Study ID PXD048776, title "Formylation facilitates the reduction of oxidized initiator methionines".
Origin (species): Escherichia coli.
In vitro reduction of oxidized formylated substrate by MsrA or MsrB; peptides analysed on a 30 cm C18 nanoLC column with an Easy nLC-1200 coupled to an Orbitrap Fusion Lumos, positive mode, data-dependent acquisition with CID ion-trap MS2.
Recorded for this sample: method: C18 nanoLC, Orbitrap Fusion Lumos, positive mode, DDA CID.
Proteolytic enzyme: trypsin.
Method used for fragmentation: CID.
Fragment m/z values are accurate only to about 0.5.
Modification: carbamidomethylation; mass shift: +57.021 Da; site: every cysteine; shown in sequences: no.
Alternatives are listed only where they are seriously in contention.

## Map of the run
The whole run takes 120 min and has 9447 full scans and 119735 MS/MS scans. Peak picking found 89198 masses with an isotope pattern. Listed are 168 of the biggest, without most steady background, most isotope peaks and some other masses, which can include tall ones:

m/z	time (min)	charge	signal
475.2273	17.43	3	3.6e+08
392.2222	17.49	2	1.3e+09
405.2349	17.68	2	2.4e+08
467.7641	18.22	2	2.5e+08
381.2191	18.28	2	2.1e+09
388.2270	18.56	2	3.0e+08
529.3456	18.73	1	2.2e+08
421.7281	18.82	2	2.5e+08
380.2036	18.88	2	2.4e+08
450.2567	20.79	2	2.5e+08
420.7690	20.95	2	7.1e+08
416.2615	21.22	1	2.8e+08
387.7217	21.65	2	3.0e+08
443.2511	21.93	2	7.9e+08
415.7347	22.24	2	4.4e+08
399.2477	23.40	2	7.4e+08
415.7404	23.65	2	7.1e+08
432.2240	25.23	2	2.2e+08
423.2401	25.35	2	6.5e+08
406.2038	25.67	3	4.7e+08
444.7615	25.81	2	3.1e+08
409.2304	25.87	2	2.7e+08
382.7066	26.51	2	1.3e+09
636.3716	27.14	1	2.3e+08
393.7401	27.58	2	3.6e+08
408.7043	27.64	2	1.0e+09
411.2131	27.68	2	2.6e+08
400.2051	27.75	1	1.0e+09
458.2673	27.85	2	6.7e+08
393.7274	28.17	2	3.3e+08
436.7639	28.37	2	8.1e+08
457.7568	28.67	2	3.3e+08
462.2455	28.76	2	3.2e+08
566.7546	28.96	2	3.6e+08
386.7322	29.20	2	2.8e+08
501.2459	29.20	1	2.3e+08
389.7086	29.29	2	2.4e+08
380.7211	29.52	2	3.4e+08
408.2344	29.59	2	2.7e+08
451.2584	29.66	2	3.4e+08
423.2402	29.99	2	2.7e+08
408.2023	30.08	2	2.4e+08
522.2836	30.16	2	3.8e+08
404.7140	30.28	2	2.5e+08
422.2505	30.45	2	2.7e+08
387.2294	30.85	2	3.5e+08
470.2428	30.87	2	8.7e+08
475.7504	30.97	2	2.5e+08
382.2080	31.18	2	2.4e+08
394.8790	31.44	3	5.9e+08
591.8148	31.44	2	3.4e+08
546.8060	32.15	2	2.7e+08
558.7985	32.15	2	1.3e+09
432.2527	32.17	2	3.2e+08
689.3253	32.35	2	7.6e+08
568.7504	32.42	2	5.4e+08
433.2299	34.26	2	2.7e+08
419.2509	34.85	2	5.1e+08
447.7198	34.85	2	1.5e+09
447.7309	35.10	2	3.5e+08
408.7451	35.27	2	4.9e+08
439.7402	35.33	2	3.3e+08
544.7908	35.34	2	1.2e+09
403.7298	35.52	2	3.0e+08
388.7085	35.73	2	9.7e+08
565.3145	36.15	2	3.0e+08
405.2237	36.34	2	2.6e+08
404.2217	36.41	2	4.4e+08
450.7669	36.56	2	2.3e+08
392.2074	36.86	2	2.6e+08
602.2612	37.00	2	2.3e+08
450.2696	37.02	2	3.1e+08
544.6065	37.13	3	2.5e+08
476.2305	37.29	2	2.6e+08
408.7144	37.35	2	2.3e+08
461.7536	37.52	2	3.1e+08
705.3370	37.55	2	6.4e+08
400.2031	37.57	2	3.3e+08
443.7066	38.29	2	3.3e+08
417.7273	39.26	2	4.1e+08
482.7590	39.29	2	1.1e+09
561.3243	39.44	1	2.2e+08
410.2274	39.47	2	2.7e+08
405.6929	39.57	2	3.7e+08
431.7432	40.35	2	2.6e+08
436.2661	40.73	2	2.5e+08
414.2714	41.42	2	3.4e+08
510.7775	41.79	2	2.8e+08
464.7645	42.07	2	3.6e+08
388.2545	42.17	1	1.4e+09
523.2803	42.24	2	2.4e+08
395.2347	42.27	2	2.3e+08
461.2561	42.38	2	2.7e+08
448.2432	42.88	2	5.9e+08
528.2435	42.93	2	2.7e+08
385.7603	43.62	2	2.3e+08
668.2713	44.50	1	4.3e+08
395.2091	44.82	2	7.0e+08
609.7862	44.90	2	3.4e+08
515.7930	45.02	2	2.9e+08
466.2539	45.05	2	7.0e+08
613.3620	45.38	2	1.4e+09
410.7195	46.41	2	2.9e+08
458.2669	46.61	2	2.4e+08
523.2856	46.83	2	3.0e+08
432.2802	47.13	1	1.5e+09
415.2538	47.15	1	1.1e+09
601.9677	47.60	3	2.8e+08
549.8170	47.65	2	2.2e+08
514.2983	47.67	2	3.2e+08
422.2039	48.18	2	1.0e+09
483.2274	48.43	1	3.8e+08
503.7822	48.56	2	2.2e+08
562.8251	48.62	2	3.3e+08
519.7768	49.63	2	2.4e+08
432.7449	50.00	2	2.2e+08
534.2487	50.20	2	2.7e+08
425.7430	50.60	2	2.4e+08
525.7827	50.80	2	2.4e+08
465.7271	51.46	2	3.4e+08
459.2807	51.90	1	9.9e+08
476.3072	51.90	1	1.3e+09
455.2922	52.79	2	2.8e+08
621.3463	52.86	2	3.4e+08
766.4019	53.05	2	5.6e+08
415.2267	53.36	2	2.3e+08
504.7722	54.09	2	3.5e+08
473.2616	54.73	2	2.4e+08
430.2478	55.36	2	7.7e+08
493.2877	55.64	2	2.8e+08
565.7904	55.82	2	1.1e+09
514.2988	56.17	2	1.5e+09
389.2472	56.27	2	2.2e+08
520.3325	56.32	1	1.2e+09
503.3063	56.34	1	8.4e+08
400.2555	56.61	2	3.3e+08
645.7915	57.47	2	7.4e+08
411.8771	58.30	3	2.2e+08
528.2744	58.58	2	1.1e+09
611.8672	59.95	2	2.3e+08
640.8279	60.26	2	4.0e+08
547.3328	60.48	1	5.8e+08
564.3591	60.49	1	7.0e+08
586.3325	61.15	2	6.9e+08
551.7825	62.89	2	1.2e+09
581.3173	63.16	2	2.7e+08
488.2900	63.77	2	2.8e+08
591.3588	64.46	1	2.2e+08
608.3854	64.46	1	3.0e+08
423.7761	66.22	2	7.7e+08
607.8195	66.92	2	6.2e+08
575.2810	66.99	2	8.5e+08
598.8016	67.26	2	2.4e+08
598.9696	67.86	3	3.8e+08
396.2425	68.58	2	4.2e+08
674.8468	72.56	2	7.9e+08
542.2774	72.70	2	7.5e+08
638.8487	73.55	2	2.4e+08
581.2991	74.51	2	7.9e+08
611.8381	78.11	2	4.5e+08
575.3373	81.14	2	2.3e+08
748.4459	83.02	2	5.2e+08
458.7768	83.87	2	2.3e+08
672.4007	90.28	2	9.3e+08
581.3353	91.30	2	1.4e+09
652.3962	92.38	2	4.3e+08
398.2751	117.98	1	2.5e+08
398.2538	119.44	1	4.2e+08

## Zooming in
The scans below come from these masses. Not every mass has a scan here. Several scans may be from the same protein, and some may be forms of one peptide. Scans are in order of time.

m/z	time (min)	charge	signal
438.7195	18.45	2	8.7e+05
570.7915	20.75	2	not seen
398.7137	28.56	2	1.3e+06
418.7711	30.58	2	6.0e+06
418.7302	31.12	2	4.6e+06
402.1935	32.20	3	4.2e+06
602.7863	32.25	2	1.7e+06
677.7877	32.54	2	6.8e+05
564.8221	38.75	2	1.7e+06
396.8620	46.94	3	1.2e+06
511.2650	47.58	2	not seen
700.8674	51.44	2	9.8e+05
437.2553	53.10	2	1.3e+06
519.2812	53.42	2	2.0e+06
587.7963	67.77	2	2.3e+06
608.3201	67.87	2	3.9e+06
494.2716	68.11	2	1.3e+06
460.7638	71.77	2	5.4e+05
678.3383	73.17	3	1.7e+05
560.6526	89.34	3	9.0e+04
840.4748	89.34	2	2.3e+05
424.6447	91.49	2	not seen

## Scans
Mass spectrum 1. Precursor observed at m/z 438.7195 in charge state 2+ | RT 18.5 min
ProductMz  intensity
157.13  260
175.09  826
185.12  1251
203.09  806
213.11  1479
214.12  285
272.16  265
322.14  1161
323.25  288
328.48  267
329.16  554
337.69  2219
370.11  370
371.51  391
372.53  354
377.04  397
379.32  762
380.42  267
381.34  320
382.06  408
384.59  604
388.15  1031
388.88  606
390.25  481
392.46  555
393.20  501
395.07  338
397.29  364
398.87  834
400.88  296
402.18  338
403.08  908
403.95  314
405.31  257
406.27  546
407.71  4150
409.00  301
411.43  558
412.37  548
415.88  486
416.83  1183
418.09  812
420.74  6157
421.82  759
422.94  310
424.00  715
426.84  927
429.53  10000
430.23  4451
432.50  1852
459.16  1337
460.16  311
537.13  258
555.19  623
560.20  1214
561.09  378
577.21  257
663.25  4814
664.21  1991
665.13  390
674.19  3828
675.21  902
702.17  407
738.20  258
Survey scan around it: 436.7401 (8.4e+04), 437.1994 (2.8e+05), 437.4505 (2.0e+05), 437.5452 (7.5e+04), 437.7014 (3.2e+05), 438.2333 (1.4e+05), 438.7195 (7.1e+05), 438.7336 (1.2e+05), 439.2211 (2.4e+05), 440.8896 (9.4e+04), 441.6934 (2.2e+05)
Explained peaks:
175.09 → y1+
322.14 → y2+
459.16 → y3+
560.20 → y4+
674.19 → y5+
337.69 → y5++
388.15 → y6++
203.09 → b2+
418.09 → b4+
555.19 → b5+
702.17 → b6+
185.12 → b2-H2O+
537.13 → b5-H2O+
429.53 → precursor-H2O++
460.16 → y3+ iso1
561.09 → y4+ iso1
675.21 → y5+ iso1
Rank 1: TTNTHFR (99%)
Source protein: Long-chain-fatty-acid--CoA ligase (AU473_19975, A0AAN1AIN5)

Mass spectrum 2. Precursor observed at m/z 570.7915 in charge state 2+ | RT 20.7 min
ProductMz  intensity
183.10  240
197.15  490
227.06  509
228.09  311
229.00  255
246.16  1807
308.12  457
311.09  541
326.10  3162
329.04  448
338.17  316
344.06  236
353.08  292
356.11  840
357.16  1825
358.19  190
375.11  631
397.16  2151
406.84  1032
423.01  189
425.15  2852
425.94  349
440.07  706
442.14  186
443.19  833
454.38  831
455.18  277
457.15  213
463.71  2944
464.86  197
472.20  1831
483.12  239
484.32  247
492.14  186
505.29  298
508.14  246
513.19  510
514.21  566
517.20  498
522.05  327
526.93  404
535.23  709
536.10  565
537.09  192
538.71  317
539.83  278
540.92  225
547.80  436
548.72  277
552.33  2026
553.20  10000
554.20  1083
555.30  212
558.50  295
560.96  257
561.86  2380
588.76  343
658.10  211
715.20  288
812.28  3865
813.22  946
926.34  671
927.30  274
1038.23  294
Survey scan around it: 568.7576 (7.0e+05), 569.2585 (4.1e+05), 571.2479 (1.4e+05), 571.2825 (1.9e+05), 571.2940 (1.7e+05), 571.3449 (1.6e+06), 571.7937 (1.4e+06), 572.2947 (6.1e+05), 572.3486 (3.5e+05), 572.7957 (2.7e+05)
Explained peaks:
457.15 → y4+
658.10 → y6+
715.20 → y7+
812.28 → y8+
406.84 → y8++
926.34 → y9+
463.71 → y9++
514.21 → y10++
483.12 → b5+
440.07 → y4-NH3+
197.15 → b2-H2O+
552.33 → b6-H2O+
553.20 → b6-NH3+
561.86 → precursor-H2O++
554.20 → b6-NH3+ iso1
813.22 → y8+ iso1
927.30 → y9+ iso1
Rank 1: ITNPGSNQGPR (99%)
Source protein: Alkyl hydroperoxide reductase subunit F (ahpF, P35340)

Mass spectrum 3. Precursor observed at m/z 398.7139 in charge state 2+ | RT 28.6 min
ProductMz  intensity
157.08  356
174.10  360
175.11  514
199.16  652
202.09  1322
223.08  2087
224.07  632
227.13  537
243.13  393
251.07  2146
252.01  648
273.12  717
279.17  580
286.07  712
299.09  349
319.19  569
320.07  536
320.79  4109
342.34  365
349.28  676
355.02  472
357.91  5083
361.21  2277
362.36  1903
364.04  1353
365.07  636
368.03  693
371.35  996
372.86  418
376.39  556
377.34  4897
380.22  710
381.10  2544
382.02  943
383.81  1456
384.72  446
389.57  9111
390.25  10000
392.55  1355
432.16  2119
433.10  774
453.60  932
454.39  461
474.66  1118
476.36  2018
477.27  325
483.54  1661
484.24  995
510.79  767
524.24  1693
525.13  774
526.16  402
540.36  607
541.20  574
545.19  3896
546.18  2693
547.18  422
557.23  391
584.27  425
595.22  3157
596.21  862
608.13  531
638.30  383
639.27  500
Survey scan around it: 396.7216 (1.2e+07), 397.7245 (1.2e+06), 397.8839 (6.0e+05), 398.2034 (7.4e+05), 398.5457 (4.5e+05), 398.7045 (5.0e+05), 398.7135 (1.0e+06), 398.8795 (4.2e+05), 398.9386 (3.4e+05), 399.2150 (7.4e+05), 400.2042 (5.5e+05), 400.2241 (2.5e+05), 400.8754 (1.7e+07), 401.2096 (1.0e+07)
Explained peaks:
361.21 → y3+
524.24 → y4+
595.22 → y5+
202.09 → b2+
273.12 → b3+
243.13 → y2-NH3+
174.10 → a2+
389.57 → precursor-H2O++
525.13 → y4+ iso1
596.21 → y5+ iso1
Rank 1: NSAYTLK (75%); alternatively another sequence or form (25%)
Source protein: 5-amino-6-(5-phospho-D-ribitylamino)uracil phosphatase YbjI (ybjI, P75809), if the peptide is right

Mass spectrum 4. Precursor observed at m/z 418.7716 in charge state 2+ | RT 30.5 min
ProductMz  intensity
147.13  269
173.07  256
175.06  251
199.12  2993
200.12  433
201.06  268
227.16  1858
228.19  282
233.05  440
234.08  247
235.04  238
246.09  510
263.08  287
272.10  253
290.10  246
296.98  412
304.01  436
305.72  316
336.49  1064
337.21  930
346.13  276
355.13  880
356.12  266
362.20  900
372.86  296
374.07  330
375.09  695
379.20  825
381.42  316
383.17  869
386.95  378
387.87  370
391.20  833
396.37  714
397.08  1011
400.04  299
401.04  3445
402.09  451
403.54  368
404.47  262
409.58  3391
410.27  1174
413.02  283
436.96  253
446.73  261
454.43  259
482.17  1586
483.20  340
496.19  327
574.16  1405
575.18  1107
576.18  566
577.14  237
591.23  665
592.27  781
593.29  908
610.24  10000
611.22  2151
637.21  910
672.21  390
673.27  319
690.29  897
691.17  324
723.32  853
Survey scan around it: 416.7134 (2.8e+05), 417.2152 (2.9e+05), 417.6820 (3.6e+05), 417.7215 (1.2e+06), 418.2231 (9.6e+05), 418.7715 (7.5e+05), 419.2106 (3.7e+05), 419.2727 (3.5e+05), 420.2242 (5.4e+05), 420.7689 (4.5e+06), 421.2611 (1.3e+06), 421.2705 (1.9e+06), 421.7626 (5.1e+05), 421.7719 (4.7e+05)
Explained peaks:
147.13 → y1+
246.09 → y2+
383.17 → y3+
482.17 → y4+
610.24 → y5+
723.32 → y6+
362.20 → y6++
227.16 → b2+
355.13 → b3+
591.23 → b5+
690.29 → b6+
592.27 → y5-H2O+
593.29 → y5-NH3+
337.21 → b3-H2O+
574.16 → b5-NH3+
672.21 → b6-H2O+
199.12 → a2+
409.58 → precursor-H2O++
356.12 → b3+ iso1
483.20 → y4+ iso1
611.22 → y5+ iso1
691.17 → b6+ iso1
Rank 1: IIQVHVK (99%)
Source protein: Magnesium and cobalt efflux protein CorC (corC, P0AE80)

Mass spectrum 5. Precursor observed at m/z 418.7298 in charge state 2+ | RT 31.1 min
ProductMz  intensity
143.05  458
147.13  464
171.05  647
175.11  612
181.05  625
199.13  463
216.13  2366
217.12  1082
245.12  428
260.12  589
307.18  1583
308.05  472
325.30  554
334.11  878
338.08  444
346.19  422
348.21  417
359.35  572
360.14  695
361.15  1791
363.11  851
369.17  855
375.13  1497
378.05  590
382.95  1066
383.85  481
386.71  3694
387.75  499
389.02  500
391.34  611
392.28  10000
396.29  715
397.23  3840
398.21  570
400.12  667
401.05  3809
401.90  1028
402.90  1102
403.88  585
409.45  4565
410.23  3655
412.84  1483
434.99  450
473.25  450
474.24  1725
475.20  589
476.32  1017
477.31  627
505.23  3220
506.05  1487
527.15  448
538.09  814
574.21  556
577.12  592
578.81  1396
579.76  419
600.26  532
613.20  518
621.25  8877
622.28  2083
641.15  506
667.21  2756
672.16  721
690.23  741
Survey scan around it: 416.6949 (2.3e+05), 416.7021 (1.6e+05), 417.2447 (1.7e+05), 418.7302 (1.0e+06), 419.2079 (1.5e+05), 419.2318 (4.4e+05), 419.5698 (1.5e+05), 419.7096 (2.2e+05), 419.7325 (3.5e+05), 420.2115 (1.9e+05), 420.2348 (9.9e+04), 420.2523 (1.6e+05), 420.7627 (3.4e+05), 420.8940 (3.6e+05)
Explained peaks:
147.13 → y1+
260.12 → y2+
361.15 → y3+
474.24 → y4+
621.25 → y5+
375.13 → y6++
216.13 → b2+
363.11 → b3+
577.12 → b5+
690.23 → b6+
409.45 → precursor-H2O++
475.20 → y4+ iso1
622.28 → y5+ iso1
Rank 1: SQM(ox)ITLK (99%)
Source protein: Magnesium and cobalt efflux protein CorC (corC, P0AE80)

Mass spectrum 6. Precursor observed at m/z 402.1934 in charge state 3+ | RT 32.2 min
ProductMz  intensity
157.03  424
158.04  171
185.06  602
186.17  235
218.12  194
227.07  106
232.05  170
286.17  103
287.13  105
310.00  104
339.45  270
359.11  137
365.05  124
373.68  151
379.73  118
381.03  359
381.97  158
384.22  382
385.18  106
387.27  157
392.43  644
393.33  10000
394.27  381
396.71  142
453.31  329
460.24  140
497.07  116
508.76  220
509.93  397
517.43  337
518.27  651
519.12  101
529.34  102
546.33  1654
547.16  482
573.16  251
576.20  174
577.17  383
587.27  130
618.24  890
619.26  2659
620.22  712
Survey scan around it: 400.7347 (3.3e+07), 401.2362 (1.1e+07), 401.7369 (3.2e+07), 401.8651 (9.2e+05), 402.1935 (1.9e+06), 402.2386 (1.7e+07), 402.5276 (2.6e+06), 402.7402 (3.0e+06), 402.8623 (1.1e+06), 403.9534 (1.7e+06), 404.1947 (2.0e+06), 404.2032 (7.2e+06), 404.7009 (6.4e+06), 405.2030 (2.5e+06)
Explained peaks:
453.31 → y7++
546.33 → y9++
Rank 1: LGEFTM(ox)PEHK (90%)
Source protein: Right origin-binding protein (rob, P0ACI1)

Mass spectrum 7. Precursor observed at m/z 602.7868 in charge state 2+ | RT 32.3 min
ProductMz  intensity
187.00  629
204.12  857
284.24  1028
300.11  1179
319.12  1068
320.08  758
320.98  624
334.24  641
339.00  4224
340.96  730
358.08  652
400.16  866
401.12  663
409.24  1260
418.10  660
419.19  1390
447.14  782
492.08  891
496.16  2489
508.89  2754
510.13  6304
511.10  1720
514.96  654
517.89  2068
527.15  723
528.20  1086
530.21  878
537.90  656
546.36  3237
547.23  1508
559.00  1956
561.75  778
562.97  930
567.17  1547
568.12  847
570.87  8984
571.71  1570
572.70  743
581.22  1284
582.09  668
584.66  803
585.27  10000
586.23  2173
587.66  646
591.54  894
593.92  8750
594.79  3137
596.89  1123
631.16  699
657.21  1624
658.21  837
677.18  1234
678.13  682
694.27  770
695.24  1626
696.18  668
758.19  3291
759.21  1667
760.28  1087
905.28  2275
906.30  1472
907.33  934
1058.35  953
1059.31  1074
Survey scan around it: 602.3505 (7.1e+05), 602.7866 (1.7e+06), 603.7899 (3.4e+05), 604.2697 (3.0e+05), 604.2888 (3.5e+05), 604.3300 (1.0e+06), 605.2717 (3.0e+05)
Explained peaks:
510.13 → y4+
657.21 → y5+
758.19 → y6+
905.28 → y7+
517.89 → y8++
546.36 → y9++
300.11 → b3+
447.14 → b4+
695.24 → b6+
1058.35 → b9+
677.18 → b6-H2O+
419.19 → a4+
593.92 → precursor-H2O++
511.10 → y4+ iso1
658.21 → y5+ iso1
678.13 → b6-H2O+ iso1
696.18 → b6+ iso1
759.21 → y6+ iso1
906.30 → y7+ iso1
Rank 1: LGEFTM(ox)PEHK (99%)
Source protein: Right origin-binding protein (rob, P0ACI1)

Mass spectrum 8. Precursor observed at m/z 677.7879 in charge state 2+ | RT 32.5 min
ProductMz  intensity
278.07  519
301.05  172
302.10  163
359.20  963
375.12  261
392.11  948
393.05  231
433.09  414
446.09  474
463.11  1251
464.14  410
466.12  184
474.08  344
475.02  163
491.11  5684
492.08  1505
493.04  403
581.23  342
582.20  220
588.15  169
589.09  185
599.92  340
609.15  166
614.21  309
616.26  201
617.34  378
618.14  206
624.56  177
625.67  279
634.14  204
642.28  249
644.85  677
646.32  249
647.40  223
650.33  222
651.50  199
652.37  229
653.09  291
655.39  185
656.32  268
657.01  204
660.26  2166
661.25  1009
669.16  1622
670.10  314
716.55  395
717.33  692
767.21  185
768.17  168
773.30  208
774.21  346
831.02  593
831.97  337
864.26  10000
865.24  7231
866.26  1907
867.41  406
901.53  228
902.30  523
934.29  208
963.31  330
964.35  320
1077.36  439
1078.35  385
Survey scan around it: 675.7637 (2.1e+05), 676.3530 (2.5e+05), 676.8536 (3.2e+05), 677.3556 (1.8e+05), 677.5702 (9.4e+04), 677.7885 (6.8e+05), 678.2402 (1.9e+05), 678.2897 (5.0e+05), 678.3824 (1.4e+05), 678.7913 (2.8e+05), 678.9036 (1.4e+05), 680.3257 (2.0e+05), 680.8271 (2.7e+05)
Explained peaks:
466.12 → y3+
581.23 → y4+
864.26 → y7+
963.31 → y8+
1077.36 → y9+
278.07 → b2+
392.11 → b3+
491.11 → b4+
588.15 → b5+
774.21 → b7+
474.08 → b4-NH3+
463.11 → a4+
393.05 → b3+ iso1
492.08 → b4+ iso1
Rank 1: NM(diox)NVPGEDQYR (90%)
Source protein: Alkyl hydroperoxide reductase subunit F (ahpF, P35340)

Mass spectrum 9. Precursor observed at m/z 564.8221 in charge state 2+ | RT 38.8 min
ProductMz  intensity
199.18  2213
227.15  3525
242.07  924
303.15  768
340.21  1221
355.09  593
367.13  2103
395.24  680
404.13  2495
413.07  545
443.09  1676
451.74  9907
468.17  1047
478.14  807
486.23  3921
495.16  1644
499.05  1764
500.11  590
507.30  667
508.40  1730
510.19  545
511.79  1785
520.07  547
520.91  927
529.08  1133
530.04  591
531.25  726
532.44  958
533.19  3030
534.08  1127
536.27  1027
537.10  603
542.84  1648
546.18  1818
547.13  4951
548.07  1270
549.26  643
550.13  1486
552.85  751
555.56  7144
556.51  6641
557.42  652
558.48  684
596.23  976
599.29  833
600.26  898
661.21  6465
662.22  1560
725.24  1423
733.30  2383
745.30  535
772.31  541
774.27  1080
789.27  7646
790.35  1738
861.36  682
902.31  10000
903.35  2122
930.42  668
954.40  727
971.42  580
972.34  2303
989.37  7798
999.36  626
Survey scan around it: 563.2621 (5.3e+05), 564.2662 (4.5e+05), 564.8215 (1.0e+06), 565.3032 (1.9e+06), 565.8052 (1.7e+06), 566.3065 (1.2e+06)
Explained peaks:
303.15 → y2+
404.13 → y3+
533.19 → y4+
661.21 → y5+
789.27 → y6+
395.24 → y6++
902.31 → y7+
451.74 → y7++
508.40 → y8++
227.15 → b2+
340.21 → b3+
468.17 → b4+
596.23 → b5+
725.24 → b6+
954.40 → b8+
772.31 → y6-NH3+
199.18 → a2+
555.56 → precursor-H2O++
534.08 → y4+ iso1
662.22 → y5+ iso1
790.35 → y6+ iso1
903.35 → y7+ iso1
Rank 1: ILLQQETQR (99%)
Source protein: Inner membrane protein YgfX (ygfX, Q46824)

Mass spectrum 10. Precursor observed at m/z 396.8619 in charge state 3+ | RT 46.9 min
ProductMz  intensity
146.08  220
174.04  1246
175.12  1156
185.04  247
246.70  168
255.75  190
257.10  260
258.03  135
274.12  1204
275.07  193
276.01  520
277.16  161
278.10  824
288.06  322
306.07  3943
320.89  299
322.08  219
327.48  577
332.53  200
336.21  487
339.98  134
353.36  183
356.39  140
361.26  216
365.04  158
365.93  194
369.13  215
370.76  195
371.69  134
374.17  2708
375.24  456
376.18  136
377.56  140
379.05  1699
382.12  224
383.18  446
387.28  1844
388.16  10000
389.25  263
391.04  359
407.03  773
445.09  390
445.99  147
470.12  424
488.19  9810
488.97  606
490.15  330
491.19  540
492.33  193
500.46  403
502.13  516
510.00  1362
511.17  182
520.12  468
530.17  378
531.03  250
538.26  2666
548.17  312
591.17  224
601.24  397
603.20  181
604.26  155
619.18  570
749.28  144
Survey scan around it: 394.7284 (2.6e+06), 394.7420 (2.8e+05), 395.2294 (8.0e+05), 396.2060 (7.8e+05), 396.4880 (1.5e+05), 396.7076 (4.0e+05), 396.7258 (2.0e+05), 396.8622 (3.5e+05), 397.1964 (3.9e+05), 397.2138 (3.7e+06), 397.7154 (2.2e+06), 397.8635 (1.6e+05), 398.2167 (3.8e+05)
Explained peaks:
510.00 → y8++
538.26 → y9++
548.17 → b5+
Rank 1: LGEFTMPEHK (90%)
Source protein: Right origin-binding protein (rob, P0ACI1)

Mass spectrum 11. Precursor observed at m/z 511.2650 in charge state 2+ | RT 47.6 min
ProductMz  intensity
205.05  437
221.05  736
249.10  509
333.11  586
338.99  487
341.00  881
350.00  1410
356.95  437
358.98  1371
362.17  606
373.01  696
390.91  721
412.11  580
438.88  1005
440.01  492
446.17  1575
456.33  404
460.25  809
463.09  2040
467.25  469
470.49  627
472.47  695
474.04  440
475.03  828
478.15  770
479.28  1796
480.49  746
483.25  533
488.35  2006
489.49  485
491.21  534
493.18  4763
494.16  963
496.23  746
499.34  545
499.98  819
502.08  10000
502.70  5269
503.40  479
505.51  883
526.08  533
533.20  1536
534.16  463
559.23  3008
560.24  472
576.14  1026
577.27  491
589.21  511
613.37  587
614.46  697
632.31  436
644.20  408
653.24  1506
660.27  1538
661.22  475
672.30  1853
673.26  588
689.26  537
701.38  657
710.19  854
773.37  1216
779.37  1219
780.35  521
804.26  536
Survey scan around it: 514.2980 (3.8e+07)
Explained peaks:
333.11 → y3+
446.17 → y4+
559.23 → y5+
672.30 → y6+
221.05 → b2+
350.00 → b3+
463.09 → b4+
576.14 → b5+
689.26 → b6+
804.26 → b7+
502.08 → precursor-H2O++
560.24 → y5+ iso1
577.27 → b5+ iso1
673.26 → y6+ iso1
Rank 1: M(diox)GEIIIDAK (85%); alternatively another sequence or form (15%)
Source protein: Alkyl hydroperoxide reductase subunit F (ahpF, P35340)

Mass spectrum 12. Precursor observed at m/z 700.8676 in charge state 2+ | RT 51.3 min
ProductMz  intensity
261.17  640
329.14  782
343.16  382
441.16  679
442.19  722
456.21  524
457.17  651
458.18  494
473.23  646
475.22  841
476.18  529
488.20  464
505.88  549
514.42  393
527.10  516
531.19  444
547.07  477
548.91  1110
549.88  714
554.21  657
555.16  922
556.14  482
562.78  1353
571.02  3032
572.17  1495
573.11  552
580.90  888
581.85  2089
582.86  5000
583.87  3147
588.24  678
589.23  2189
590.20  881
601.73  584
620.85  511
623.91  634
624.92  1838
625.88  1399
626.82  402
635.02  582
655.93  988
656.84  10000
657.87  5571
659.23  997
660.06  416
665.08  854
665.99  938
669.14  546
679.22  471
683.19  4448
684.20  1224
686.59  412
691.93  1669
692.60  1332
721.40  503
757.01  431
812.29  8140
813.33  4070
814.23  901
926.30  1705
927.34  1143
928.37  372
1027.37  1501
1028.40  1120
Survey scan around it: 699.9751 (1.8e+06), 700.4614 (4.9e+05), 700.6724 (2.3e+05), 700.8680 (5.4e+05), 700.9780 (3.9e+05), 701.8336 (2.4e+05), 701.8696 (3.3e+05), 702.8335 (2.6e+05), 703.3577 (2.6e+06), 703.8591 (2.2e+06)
Explained peaks:
329.14 → y3+
812.29 → y8+
926.30 → y9+
1027.37 → y10+
261.17 → b2+
475.22 → b4+
589.23 → b5+
554.21 → y5-NH3+
571.02 → y11++ or y5+
691.93 → precursor-H2O++
590.20 → b5+ iso1
813.33 → y8+ iso1
1028.40 → y10+ iso1
Rank 1: FLITNPGSNQGPR (99%)
Source protein: Alkyl hydroperoxide reductase subunit F (ahpF, P35340)

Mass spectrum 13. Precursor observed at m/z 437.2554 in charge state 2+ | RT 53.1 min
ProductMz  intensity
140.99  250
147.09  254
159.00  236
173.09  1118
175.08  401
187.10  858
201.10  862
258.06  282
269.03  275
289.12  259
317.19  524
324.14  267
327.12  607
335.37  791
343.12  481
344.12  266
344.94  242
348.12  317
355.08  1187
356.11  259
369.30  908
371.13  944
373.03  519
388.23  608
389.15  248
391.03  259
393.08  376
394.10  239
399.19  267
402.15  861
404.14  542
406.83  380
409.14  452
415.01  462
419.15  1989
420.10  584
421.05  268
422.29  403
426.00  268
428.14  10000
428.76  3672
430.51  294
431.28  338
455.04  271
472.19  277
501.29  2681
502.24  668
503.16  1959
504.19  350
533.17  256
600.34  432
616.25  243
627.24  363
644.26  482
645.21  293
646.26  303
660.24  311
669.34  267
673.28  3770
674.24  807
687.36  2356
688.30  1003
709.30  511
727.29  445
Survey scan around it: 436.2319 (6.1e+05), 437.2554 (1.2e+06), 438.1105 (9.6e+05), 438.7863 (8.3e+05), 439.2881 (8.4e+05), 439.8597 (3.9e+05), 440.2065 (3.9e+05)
Explained peaks:
147.09 → y1+
317.19 → y3+
388.23 → y4+
501.29 → y5+
600.34 → y6+
687.36 → y7+
187.10 → b2+
727.29 → b8+
371.13 → y4-NH3+
355.08 → b4-H2O+
709.30 → b8-H2O+
159.00 → a2+
428.14 → precursor-H2O++
356.11 → b4-H2O+ iso1
502.24 → y5+ iso1
688.30 → y7+ iso1
Rank 1: ADSVLAGLK (99%)
Source protein: 2-C-methyl-D-erythritol 4-phosphate cytidylyltransferase (ispD, Q8X7Y4)

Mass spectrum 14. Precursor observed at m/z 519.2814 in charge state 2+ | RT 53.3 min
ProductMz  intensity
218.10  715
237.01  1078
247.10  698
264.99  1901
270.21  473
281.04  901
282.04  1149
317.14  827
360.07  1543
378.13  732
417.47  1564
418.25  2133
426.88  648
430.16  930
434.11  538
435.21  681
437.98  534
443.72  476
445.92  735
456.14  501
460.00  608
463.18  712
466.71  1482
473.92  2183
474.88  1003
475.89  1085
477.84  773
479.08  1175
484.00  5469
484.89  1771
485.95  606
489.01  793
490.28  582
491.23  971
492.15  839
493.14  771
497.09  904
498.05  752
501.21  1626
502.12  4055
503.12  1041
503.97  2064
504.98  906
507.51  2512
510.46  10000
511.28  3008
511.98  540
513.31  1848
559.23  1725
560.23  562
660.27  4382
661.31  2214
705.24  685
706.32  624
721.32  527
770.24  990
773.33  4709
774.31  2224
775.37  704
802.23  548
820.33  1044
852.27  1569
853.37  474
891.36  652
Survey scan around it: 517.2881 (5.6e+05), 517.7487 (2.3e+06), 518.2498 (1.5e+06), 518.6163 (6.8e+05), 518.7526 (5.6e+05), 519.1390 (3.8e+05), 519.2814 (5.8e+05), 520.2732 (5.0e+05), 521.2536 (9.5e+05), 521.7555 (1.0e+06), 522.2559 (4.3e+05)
Explained peaks:
218.10 → y2+
317.14 → y3+
430.16 → y4+
559.23 → y5+
660.27 → y6+
773.33 → y7+
264.99 → b2+
378.13 → b3+
479.08 → b4+
721.32 → b6+
820.33 → b7+
891.36 → b8+
247.10 → b2-H2O+
360.07 → b3-H2O+
802.23 → b7-H2O+
237.01 → a2+
510.46 → precursor-H2O++
560.23 → y5+ iso1
661.31 → y6+ iso1
774.31 → y7+ iso1
Rank 1: M(diox)TLTEIVAK (90%)
Source protein: Alkyl hydroperoxide reductase subunit F (ahpF, P35340)

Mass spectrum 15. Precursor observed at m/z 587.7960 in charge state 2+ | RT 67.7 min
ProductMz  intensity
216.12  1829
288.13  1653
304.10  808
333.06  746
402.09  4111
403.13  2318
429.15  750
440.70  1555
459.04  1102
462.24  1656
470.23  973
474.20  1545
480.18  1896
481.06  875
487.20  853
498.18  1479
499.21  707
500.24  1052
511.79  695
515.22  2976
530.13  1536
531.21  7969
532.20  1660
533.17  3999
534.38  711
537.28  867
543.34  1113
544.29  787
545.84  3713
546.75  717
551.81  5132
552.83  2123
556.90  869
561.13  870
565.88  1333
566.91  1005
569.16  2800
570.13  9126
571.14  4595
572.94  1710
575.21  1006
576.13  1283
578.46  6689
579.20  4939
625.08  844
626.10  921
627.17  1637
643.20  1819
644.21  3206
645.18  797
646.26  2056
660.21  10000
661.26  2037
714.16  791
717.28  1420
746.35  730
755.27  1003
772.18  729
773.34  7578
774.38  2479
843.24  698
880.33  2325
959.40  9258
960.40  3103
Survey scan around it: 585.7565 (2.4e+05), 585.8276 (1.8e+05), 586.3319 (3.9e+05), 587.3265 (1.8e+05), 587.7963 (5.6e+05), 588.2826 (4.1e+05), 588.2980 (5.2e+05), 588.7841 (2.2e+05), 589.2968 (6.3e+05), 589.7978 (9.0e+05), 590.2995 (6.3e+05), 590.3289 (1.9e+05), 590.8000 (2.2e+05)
Explained peaks:
304.10 → y2+
403.13 → y3+
474.20 → y4+
531.21 → y5+
660.21 → y6+
773.34 → y7+
959.40 → y8+
480.18 → y8++
537.28 → y9++
216.12 → b2+
402.09 → b3+
515.22 → b4+
644.21 → b5+
772.18 → b7+
643.20 → y6-NH3+
498.18 → b4-NH3+
627.17 → b5-NH3+
755.27 → b7-NH3+
487.20 → a4+
578.46 → precursor-H2O++
532.20 → y5+ iso1
645.18 → b5+ iso1
661.26 → y6+ iso1
774.38 → y7+ iso1
960.40 → y8+ iso1
Rank 1: TNWLEGAVER (99%)
Source protein: Alkyl hydroperoxide reductase subunit F (ahpF, P35340)

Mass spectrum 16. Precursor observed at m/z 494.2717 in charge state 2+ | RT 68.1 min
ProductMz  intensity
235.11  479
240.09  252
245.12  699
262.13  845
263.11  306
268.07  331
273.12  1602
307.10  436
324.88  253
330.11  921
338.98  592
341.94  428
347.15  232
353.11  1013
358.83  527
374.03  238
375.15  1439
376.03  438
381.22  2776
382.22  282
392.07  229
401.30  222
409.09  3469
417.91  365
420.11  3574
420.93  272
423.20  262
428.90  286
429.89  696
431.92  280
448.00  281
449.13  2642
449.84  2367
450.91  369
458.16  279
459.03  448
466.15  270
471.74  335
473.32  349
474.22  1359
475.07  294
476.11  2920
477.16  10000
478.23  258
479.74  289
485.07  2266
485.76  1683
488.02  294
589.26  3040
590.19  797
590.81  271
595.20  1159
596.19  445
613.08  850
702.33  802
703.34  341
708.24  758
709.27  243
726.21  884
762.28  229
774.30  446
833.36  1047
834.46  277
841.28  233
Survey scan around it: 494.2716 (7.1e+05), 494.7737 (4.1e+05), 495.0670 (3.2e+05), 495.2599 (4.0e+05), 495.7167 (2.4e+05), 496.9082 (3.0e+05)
Explained peaks:
262.13 → y2+
375.15 → y3+
474.22 → y4+
589.26 → y5+
702.33 → y6+
726.21 → b7+
841.28 → b8+
268.07 → b3-H2O+
381.22 → b4-H2O+
595.20 → b6-H2O+
708.24 → b7-H2O+
485.07 → precursor-H2O++
376.03 → y3+ iso1
382.22 → b4-H2O+ iso1
475.07 → y4+ iso1
590.19 → y5+ iso1
596.19 → b6-H2O+ iso1
703.34 → y6+ iso1
709.27 → b7-H2O+ iso1
Rank 1: EGVLDVIDK (99%)
Source protein: 5-amino-6-(5-phospho-D-ribitylamino)uracil phosphatase YbjI (ybjI, P75809)

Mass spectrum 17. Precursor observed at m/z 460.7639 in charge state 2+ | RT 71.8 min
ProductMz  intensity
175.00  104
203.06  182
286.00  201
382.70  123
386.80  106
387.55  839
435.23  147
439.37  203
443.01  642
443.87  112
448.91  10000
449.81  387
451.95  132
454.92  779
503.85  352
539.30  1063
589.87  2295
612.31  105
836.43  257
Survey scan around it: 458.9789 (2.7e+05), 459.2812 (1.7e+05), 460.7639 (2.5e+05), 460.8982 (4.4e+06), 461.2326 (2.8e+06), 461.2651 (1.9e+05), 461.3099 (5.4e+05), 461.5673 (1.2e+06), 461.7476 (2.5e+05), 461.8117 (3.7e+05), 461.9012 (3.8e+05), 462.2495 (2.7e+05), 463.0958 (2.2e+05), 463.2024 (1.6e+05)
Explained peaks:
175.00 → y1+
435.23 → y3+
Rank 1: TGDLVLFR (90%)
Source protein: Murein DD-endopeptidase MepS/Murein LD-carboxypeptidase (mepS, P0AFV6)

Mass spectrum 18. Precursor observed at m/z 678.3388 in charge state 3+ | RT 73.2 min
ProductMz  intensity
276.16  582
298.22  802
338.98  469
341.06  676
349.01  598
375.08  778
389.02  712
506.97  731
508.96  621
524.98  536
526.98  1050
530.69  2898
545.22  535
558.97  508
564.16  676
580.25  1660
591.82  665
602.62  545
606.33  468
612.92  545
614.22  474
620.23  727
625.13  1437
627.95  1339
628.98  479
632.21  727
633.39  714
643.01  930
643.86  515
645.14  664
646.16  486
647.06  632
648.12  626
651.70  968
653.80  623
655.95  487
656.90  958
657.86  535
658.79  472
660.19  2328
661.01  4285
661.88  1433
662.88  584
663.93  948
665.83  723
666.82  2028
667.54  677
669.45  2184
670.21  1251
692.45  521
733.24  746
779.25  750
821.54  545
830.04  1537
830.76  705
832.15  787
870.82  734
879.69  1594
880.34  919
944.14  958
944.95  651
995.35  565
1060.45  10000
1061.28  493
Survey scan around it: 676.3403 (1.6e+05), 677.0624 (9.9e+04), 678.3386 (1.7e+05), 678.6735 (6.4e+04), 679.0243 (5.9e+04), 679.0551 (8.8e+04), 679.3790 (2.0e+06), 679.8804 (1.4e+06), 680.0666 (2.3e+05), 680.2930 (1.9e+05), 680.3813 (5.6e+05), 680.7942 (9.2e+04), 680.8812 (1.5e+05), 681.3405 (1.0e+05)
Explained peaks:
276.16 → y2+
375.08 → y3+
545.22 → y5+
632.21 → y6+
779.25 → y7+
591.82 → y10++
564.16 → b5+
627.95 → b11++
830.04 → b15++
879.69 → b16++
944.14 → b17++
614.22 → y6-H2O+
Rank 1: HLDVVSAEQQM(ox)FSGLVEK (95%)
Source protein: ATP synthase epsilon chain (atpC, P58646)

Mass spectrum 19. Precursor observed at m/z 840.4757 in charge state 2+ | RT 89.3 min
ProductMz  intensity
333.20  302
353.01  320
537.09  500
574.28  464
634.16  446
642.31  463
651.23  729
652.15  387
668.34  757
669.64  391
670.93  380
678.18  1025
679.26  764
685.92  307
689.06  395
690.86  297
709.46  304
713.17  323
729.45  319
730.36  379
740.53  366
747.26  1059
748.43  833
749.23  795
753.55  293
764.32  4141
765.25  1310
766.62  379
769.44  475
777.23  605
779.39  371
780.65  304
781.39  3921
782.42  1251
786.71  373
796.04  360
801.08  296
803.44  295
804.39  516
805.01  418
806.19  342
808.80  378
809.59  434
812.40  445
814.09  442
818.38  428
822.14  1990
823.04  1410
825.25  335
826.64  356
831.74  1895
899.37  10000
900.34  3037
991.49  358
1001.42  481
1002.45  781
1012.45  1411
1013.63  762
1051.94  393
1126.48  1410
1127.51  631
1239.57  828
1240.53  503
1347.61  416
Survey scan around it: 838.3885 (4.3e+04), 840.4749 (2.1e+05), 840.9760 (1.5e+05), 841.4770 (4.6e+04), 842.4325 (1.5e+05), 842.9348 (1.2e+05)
Explained peaks:
333.20 → y3+
574.28 → y5+
899.37 → y8+
1012.45 → y9+
1126.48 → y10+
1239.57 → y11+
668.34 → b7+
781.39 → b8+
991.49 → b10+
1347.61 → b13+
353.01 → b4-NH3+
651.23 → b7-NH3+
764.32 → b8-NH3+
652.15 → b7-NH3+ iso1
765.25 → b8-NH3+ iso1
782.42 → b8+ iso1
900.34 → y8+ iso1
1013.63 → y9+ iso1
1127.51 → y10+ iso1
1240.53 → y11+ iso1
Rank 1: ALANALNIPLDQLSAR (99%)
Source protein: Peptidoglycan D,D-transpeptidase FtsI (ftsI, P0AD69)

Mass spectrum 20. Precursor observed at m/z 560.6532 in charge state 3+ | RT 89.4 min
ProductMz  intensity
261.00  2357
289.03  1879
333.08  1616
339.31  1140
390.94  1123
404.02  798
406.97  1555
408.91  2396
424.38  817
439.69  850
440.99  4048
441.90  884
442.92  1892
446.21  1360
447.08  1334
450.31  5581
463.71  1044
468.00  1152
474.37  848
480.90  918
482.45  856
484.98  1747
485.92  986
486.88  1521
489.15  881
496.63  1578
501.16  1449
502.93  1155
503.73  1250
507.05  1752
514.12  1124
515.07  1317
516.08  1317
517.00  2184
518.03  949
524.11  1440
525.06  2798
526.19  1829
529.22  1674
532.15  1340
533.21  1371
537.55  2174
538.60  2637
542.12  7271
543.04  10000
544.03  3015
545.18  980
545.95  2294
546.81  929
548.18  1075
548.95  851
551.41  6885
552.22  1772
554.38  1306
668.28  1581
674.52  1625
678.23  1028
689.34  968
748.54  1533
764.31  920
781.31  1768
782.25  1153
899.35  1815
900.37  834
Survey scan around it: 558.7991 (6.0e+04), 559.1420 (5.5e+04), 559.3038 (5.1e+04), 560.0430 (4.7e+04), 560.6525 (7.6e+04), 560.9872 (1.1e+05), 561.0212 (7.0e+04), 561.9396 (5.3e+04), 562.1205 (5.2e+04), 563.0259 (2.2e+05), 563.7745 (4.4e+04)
Same neutral mass as scan 19, at another charge and at about the same time. The peaks in common include scan 19's b7+, b8+, y3+ and y8+.
Explained peaks:
333.08 → y3+
446.21 → y4+
689.34 → y6+
899.35 → y8+
450.31 → y8++
748.54 → y14++
440.99 → b5+
668.28 → b7+
781.31 → b8+
439.69 → b9++
674.52 → b13++
441.90 → b5+ iso1
782.25 → b8+ iso1
900.37 → y8+ iso1
Rank 1: ALANALNIPLDQLSAR (99%)
Source protein: Peptidoglycan D,D-transpeptidase FtsI (ftsI, P0AD69)

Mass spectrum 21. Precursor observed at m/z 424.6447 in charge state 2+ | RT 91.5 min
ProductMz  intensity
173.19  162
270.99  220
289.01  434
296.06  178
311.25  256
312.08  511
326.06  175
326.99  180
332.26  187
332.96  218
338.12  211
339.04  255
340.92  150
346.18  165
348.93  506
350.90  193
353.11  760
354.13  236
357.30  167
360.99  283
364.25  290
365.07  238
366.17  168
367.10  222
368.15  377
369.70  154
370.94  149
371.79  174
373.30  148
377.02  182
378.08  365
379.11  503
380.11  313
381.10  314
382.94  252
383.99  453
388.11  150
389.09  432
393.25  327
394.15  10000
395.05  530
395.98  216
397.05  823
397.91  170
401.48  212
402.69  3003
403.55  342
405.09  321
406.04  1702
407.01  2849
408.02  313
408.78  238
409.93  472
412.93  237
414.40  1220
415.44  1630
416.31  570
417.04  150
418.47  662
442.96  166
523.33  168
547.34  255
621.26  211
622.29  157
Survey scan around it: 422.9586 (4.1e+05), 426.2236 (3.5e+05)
Explained peaks: none made
Rank 1: no peptide assigned

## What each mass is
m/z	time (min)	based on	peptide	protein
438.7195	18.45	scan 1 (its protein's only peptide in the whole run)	TTNTHFR	Long-chain-fatty-acid--CoA ligase (A0AAN1AIN5) (rests on one peptide)
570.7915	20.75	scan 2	ITNPGSNQGPR	ahpF
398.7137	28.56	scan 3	NSAYTLK (uncertain)	ybjI, if the peptide is right
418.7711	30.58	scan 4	IIQVHVK	corC
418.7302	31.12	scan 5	SQM(ox)ITLK	corC
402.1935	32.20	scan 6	LGEFTM(ox)PEHK	rob
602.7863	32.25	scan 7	LGEFTM(ox)PEHK	rob
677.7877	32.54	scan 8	NM(diox)NVPGEDQYR	ahpF
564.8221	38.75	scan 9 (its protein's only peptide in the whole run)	ILLQQETQR	ygfX (rests on one peptide)
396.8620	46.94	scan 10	LGEFTMPEHK	rob
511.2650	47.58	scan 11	M(diox)GEIIIDAK	ahpF
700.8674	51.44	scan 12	FLITNPGSNQGPR	ahpF
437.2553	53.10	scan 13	ADSVLAGLK	ispD
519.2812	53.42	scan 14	M(diox)TLTEIVAK	ahpF
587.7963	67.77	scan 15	TNWLEGAVER	ahpF
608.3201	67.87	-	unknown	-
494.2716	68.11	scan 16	EGVLDVIDK	ybjI
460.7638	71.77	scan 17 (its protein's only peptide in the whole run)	TGDLVLFR	mepS (rests on one peptide)
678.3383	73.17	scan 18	HLDVVSAEQQM(ox)FSGLVEK	atpC
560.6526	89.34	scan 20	ALANALNIPLDQLSAR	ftsI
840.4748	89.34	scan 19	ALANALNIPLDQLSAR	ftsI
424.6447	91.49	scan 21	unknown	-

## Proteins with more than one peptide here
- Scans 2, 8, 11, 12, 14 and 15: 6 peptides of Alkyl hydroperoxide reductase subunit F (ahpF, P35340). These scans cover residues 65-77, 186-194, 328-338, 455-464 and 467-475 of its 521 residues.
- Scans 4 and 5: 2 peptides of Magnesium and cobalt efflux protein CorC (corC, P0AE80). These scans cover residues 77-83 and 274-280 of its 292 residues.